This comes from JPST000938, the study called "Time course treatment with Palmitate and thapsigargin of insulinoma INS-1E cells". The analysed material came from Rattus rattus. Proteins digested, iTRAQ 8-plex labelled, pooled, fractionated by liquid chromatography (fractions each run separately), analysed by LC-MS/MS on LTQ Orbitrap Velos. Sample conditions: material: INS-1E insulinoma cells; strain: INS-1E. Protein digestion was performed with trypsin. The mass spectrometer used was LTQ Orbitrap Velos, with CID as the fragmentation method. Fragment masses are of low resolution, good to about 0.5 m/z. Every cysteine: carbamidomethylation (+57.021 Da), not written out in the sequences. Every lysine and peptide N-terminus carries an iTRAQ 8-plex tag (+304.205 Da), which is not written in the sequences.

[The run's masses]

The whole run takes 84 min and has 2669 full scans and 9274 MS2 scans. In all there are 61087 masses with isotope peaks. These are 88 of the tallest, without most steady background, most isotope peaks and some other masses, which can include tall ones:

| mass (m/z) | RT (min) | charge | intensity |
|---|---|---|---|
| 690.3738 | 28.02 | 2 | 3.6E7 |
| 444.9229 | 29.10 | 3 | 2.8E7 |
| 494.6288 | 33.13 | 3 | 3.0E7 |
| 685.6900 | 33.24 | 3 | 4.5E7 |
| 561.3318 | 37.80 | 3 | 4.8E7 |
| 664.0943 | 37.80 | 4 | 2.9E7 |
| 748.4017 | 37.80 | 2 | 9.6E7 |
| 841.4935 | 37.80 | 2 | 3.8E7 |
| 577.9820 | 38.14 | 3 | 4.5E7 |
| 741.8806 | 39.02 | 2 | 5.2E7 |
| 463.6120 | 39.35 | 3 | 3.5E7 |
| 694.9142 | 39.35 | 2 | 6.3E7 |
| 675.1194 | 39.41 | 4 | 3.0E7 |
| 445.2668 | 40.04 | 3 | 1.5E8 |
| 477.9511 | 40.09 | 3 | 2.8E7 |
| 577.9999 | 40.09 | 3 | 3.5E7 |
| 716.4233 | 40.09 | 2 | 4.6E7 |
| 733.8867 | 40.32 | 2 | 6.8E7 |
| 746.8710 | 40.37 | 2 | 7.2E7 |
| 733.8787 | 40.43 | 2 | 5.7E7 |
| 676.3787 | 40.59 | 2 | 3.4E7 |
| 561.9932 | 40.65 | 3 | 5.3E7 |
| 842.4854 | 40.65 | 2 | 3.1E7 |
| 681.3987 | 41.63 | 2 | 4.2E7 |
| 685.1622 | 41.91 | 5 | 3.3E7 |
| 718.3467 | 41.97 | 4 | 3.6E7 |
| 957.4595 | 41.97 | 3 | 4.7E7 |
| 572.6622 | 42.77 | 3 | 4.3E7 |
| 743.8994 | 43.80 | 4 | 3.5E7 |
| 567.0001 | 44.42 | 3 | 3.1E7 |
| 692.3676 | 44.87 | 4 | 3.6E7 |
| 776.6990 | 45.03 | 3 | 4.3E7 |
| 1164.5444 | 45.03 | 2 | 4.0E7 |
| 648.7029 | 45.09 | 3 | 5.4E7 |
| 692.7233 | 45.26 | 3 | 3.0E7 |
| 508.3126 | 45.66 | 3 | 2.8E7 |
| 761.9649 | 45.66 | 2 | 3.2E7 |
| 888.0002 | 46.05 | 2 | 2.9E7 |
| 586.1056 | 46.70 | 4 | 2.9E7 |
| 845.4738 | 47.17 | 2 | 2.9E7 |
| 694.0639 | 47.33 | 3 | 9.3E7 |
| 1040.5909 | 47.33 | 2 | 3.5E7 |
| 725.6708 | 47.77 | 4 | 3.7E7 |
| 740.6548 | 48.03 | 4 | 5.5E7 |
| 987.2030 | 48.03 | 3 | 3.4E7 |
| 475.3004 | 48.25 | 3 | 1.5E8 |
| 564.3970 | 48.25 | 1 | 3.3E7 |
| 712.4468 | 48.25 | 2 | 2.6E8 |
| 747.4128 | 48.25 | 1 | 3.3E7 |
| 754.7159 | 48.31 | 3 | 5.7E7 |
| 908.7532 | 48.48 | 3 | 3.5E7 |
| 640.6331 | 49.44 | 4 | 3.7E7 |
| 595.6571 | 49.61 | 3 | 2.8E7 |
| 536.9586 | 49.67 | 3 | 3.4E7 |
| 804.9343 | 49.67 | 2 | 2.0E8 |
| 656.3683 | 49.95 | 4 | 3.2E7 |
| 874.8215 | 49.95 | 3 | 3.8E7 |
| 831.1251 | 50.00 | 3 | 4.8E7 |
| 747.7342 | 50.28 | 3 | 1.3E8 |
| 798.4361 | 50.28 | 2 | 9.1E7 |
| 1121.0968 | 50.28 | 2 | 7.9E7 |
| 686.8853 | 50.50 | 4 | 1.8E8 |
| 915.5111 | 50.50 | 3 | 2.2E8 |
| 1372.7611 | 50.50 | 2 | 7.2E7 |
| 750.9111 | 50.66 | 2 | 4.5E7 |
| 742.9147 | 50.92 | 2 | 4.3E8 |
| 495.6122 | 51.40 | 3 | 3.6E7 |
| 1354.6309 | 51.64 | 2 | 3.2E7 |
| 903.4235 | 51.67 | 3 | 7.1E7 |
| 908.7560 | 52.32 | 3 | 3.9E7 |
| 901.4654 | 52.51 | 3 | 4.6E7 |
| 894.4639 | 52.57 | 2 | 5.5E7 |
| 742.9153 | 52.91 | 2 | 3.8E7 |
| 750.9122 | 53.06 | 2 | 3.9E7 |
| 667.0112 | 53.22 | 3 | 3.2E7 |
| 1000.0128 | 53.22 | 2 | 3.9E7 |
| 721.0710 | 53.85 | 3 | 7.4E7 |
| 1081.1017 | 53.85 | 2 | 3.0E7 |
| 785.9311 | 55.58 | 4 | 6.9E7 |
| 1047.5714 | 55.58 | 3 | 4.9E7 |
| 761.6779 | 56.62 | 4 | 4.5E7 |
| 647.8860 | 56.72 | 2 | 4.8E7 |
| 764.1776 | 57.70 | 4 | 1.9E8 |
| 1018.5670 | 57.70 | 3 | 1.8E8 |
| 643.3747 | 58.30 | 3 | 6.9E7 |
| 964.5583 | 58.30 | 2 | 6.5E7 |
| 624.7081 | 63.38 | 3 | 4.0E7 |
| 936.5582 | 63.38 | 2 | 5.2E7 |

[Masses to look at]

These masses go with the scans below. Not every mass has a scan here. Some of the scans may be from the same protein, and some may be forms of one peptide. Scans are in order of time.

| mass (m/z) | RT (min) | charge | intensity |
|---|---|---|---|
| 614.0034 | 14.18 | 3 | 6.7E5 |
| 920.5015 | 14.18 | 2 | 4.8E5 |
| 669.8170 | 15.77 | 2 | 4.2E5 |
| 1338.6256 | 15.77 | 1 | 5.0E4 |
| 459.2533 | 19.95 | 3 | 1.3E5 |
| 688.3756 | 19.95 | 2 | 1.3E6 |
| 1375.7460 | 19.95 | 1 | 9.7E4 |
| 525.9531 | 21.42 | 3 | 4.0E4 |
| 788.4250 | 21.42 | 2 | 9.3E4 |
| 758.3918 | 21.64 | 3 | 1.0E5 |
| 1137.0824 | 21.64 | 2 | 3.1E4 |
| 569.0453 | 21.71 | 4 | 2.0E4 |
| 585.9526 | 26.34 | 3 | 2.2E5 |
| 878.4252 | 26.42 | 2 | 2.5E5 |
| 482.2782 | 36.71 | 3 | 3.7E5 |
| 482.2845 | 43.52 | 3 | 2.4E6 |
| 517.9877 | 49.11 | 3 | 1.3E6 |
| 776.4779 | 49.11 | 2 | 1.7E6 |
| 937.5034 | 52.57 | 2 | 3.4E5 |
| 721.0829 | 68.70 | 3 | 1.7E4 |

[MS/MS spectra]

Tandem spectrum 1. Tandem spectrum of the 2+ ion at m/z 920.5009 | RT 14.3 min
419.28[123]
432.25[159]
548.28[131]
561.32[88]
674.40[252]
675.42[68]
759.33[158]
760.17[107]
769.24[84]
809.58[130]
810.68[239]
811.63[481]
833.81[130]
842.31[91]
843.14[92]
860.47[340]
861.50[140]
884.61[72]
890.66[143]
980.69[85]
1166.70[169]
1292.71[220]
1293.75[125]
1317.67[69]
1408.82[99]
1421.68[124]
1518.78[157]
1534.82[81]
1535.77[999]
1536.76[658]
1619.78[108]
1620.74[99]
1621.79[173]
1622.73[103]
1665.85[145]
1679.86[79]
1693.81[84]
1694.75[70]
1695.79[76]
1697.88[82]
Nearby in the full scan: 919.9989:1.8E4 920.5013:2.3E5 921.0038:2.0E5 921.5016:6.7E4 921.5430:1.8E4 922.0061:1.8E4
Best candidate: NEKGEIEQER
Confidence: 99%
Marked peaks: 419.28 -> b(1)+; 432.25 -> y(3)+; 548.28 -> b(2)+; 561.32 -> y(4)+; 674.40 -> y(5)+; 675.42 -> y(5)+ iso1; 842.31 -> y(7)-H2O+; 860.47 -> y(7)+; 861.50 -> y(7)+ iso1; 980.69 -> b(3)+; 1166.70 -> b(5)+; 1292.71 -> y(8)+; 1293.75 -> y(8)+ iso1; 1408.82 -> b(7)+; 1421.68 -> y(9)+; 1518.78 -> b(8)-H2O+; 1665.85 -> b(9)+

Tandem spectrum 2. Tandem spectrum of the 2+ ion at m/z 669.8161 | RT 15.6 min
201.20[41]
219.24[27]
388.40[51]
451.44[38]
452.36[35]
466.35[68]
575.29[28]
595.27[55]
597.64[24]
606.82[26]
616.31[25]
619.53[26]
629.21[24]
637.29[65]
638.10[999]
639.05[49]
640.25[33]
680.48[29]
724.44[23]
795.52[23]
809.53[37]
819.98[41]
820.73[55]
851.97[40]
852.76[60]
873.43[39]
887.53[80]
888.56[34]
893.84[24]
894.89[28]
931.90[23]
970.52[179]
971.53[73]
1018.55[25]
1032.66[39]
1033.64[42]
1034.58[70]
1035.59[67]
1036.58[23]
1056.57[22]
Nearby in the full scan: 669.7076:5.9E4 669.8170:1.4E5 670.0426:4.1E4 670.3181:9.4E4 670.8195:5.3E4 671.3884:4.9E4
Best candidate: M[+15.9949]YEEYQR
Confidence: 90%
Marked peaks: 452.36 -> b(1)+; 466.35 -> y(3)+; 724.44 -> y(5)+; 873.43 -> b(4)+; 887.53 -> y(6)+; 888.56 -> y(6)+ iso1; 1018.55 -> b(5)-H2O+; 1036.58 -> b(5)+

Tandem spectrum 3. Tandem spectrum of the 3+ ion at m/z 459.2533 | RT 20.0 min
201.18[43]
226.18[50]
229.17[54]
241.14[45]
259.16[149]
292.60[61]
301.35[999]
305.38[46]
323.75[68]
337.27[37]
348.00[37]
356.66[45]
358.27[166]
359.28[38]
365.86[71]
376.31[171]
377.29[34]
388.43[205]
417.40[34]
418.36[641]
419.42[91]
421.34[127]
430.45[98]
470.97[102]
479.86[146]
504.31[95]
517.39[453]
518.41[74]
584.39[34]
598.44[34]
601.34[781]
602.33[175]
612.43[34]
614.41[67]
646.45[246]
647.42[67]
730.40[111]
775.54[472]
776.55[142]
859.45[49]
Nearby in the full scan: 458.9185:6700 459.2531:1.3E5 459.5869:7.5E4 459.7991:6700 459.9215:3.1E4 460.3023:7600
Best candidate: IVEEPQSNR
Confidence: 99%
Marked peaks: 301.35 -> y(5)++; 358.27 -> y(3)-H2O+; 365.86 -> y(6)++; 376.31 -> y(3)+; 377.29 -> y(3)+ iso1; 388.43 -> b(4)++; 418.36 -> b(1)+; 419.42 -> b(1)+ iso1; 421.34 -> y(7)-H2O++; 430.45 -> y(7)++; 470.97 -> y(8)-H2O++; 479.86 -> y(8)++; 504.31 -> y(4)+; 517.39 -> b(2)+; 518.41 -> b(2)+ iso1; 601.34 -> y(5)+ or b(8)++; 646.45 -> b(3)+; 647.42 -> b(3)+ iso1; 730.40 -> y(6)+; 775.54 -> b(4)+; 776.55 -> b(4)+ iso1; 859.45 -> y(7)+

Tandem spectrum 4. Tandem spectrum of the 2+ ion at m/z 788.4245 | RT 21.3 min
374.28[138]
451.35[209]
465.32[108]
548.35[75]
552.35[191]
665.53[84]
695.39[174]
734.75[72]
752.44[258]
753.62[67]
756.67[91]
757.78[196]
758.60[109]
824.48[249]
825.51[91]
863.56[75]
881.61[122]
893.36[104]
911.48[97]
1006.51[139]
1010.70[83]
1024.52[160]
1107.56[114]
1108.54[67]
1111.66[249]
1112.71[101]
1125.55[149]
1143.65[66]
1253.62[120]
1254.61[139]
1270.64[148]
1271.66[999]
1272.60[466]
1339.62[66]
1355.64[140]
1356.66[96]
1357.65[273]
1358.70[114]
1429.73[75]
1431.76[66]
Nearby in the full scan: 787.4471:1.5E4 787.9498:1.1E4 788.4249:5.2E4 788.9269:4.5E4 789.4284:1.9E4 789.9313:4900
Best candidate: CTEESLTK
Confidence: 99%
Marked peaks: 451.35 -> y(1)+; 465.32 -> b(1)+; 548.35 -> b(2)-H2O+; 552.35 -> y(2)+; 665.53 -> y(3)+; 695.39 -> b(3)+; 752.44 -> y(4)+; 753.62 -> y(4)+ iso1; 824.48 -> b(4)+; 825.51 -> b(4)+ iso1; 863.56 -> y(5)-H2O+; 881.61 -> y(5)+; 893.36 -> b(5)-H2O+; 911.48 -> b(5)+; 1006.51 -> b(6)-H2O+; 1010.70 -> y(6)+; 1024.52 -> b(6)+; 1107.56 -> b(7)-H2O+; 1111.66 -> y(7)+; 1112.71 -> y(7)+ iso1; 1125.55 -> b(7)+

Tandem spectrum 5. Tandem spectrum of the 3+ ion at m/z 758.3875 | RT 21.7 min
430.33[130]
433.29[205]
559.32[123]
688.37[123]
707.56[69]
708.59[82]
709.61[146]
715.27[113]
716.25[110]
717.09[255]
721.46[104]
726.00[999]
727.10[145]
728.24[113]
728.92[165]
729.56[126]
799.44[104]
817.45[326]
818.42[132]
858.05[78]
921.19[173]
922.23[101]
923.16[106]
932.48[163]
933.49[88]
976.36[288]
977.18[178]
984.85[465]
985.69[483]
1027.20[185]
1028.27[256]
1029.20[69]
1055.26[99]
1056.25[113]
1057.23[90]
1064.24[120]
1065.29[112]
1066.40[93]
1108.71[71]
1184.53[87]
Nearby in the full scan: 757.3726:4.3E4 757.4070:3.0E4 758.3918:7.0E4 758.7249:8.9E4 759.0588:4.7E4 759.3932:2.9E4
Best candidate: QCQTSKDEEEALAR
Confidence: 99%
Marked peaks: 430.33 -> y(4)+; 433.29 -> b(1)+; 559.32 -> y(5)+; 688.37 -> y(6)+; 721.46 -> b(3)+; 728.92 -> b(7)++; 799.44 -> y(7)-H2O+; 817.45 -> y(7)+; 818.42 -> y(7)+ iso1; 858.05 -> b(9)++; 921.19 -> y(13)++; 932.48 -> y(8)+; 933.49 -> y(8)+ iso1

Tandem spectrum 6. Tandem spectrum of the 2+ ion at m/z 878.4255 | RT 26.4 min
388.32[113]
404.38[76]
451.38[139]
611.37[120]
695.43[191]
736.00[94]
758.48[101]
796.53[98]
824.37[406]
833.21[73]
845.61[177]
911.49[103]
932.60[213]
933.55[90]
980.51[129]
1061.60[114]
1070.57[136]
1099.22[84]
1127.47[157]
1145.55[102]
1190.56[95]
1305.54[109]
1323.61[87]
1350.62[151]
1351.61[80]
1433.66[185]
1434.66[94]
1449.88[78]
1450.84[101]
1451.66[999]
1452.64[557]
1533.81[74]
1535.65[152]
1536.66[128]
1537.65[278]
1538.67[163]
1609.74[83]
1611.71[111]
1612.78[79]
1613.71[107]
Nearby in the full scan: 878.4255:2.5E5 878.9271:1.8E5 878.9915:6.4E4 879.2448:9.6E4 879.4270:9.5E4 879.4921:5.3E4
Best candidate: TCEESSFCK
Confidence: 99%
Marked peaks: 451.38 -> y(1)+; 611.37 -> y(2)+; 695.43 -> b(3)+; 758.48 -> y(3)+; 824.37 -> b(4)+; 845.61 -> y(4)+; 911.49 -> b(5)+; 932.60 -> y(5)+; 933.55 -> y(5)+ iso1; 980.51 -> b(6)-H2O+; 1061.60 -> y(6)+; 1127.47 -> b(7)-H2O+; 1145.55 -> b(7)+; 1190.56 -> y(7)+; 1305.54 -> b(8)+; 1350.62 -> y(8)+; 1351.61 -> y(8)+ iso1

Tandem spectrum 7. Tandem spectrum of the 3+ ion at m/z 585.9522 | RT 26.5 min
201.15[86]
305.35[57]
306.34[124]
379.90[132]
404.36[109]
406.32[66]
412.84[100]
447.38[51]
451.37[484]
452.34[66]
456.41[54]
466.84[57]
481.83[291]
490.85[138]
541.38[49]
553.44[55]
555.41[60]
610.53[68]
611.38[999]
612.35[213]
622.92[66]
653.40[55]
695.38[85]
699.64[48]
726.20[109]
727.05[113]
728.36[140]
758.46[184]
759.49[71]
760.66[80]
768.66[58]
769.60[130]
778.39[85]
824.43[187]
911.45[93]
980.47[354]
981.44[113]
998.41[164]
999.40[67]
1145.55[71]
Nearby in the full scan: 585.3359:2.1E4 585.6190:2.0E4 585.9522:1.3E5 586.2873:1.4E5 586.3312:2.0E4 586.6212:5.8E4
The same neutral mass as scan 6, at another charge and at about the same time. Recurring here: scan 6's b(3)+, b(4)+, b(5)+, b(7)+, y(1)+, y(2)+ and y(3)+.
Best candidate: TCEESSFCK
Confidence: 99%
Marked peaks: 306.34 -> y(2)++; 379.90 -> y(3)++; 406.32 -> b(1)+; 412.84 -> b(4)++; 447.38 -> b(5)-H2O++; 451.37 -> y(1)+; 452.34 -> y(1)+ iso1; 456.41 -> b(5)++; 466.84 -> y(5)++; 490.85 -> b(6)-H2O++; 611.38 -> y(2)+; 612.35 -> y(2)+ iso1; 653.40 -> b(8)++; 695.38 -> b(3)+; 758.46 -> y(3)+; 759.49 -> y(3)+ iso1; 824.43 -> b(4)+; 911.45 -> b(5)+; 980.47 -> b(6)-H2O+; 981.44 -> b(6)-H2O+ iso1; 998.41 -> b(6)+; 999.40 -> b(6)+ iso1; 1145.55 -> b(7)+

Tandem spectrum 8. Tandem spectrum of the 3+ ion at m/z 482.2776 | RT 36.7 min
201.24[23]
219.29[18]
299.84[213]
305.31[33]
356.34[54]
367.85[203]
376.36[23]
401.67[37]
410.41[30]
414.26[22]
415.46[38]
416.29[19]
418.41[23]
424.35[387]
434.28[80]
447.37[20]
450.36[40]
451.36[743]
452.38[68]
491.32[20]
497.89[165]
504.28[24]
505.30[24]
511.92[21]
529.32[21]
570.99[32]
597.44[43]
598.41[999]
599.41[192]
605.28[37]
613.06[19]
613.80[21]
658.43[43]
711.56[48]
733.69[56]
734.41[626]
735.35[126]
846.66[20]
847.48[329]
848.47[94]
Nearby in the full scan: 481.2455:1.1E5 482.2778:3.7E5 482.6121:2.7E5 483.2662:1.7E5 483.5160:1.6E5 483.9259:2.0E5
Best candidate: EGNELFK
Confidence: 99%
Marked peaks: 299.84 -> y(2)++; 356.34 -> y(3)++; 367.85 -> b(4)++; 424.35 -> b(5)++; 434.28 -> b(1)+; 451.36 -> y(1)+; 452.38 -> y(1)+ iso1; 491.32 -> b(2)+; 598.41 -> y(2)+; 599.41 -> y(2)+ iso1; 605.28 -> b(3)+; 711.56 -> y(3)+; 734.41 -> b(4)+; 735.35 -> b(4)+ iso1; 847.48 -> b(5)+; 848.47 -> b(5)+ iso1

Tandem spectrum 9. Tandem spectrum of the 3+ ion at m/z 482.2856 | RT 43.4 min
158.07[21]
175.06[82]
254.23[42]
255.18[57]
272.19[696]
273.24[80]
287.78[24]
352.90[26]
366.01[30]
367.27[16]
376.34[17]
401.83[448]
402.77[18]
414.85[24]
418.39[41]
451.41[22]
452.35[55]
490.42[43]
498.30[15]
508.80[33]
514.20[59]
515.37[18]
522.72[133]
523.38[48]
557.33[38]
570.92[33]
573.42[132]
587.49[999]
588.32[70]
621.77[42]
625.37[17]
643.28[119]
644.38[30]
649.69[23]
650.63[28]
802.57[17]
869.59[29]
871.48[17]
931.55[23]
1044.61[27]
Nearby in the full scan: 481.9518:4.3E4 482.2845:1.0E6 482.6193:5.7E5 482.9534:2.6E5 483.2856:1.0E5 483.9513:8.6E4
Best candidate: IRIDELEPR
Confidence: 99%
Marked peaks: 158.07 -> y(1)-NH3+; 175.06 -> y(1)+; 255.18 -> y(2)-NH3+; 272.19 -> y(2)+; 287.78 -> b(2)++; 401.83 -> b(4)++; 418.39 -> b(1)+; 522.72 -> b(6)++; 557.33 -> b(2)-NH3+; 587.49 -> b(7)++; 643.28 -> y(5)+; 644.38 -> y(5)+ iso1; 802.57 -> b(4)+; 871.48 -> y(7)+; 931.55 -> b(5)+; 1044.61 -> b(6)+

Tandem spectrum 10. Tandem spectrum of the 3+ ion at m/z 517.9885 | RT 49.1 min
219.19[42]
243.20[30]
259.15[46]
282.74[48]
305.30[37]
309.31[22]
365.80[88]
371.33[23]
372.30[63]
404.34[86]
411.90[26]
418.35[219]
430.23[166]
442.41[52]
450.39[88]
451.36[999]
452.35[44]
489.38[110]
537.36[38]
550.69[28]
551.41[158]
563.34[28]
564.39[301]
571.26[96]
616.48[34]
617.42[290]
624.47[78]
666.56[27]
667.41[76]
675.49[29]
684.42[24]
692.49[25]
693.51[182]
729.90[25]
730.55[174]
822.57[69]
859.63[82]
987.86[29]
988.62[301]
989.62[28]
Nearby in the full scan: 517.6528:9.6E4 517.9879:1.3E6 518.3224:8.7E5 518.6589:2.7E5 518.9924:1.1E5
Best candidate: IAQLEEIK
Confidence: 99%
Marked peaks: 282.74 -> y(2)++; 365.80 -> b(4)++; 411.90 -> y(4)++; 418.35 -> b(1)+; 430.23 -> b(5)++; 451.36 -> y(1)+; 452.35 -> y(1)+ iso1; 489.38 -> b(2)+; 551.41 -> b(7)++; 564.39 -> y(2)+; 617.42 -> b(3)+; 675.49 -> y(3)-H2O+; 693.51 -> y(3)+; 730.55 -> b(4)+; 822.57 -> y(4)+; 859.63 -> b(5)+; 988.62 -> b(6)+; 989.62 -> b(6)+ iso1

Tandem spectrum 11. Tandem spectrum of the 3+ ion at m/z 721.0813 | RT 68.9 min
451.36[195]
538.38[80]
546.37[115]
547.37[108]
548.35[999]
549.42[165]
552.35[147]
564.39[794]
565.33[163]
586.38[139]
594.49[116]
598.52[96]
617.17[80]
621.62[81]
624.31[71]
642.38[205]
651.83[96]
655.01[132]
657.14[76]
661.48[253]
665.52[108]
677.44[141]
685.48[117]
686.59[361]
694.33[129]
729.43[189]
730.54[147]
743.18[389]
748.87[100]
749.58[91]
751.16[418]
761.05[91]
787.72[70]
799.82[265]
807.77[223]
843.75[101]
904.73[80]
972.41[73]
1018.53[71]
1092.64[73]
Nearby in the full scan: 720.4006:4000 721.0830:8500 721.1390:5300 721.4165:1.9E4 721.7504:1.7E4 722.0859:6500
Best candidate: unknown

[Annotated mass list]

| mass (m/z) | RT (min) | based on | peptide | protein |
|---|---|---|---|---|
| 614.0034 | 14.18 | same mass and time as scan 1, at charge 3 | NEKGEIEQER | Atp2b1 (or a close relative) |
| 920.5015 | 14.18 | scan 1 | NEKGEIEQER | Atp2b1 (or a close relative) |
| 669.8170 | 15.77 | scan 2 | M[+15.9949]YEEYQR | Nbea |
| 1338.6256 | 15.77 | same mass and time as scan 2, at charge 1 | M[+15.9949]YEEYQR | Nbea |
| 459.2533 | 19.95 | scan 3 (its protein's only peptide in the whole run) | IVEEPQSNR | Oxsr1 (rests on one peptide) |
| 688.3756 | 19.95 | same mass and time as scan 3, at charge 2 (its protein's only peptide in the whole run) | IVEEPQSNR | Oxsr1 (rests on one peptide) |
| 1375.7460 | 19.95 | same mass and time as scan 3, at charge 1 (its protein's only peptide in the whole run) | IVEEPQSNR | Oxsr1 (rests on one peptide) |
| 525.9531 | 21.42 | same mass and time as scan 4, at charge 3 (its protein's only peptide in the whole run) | CTEESLTK | Fam135a (rests on one peptide) |
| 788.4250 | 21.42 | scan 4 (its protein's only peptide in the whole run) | CTEESLTK | Fam135a (rests on one peptide) |
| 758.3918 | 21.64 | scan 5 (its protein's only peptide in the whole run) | QCQTSKDEEEALAR | Cwf19l1 (rests on one peptide) |
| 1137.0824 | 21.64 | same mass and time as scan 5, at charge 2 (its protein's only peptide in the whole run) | QCQTSKDEEEALAR | Cwf19l1 (rests on one peptide) |
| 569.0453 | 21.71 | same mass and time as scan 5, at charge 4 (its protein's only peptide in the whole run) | QCQTSKDEEEALAR | Cwf19l1 (rests on one peptide) |
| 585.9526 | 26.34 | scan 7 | TCEESSFCK | Ganab |
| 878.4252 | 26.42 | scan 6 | TCEESSFCK | Ganab |
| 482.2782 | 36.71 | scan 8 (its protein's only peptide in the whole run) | EGNELFK | Unc45a (rests on one peptide) |
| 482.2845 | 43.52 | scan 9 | IRIDELEPR | Ganab |
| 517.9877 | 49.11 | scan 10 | IAQLEEIK | Atp5pb |
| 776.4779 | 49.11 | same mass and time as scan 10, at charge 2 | IAQLEEIK | Atp5pb |
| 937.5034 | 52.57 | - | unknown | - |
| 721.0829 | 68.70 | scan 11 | unknown | - |

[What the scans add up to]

- Scans 6, 7 and 9: 2 peptides of Glucosidase II alpha subunit (Ganab, D3ZAN3, Rattus norvegicus). These scans cover residues 40-48 and 101-109 of its 966 residues.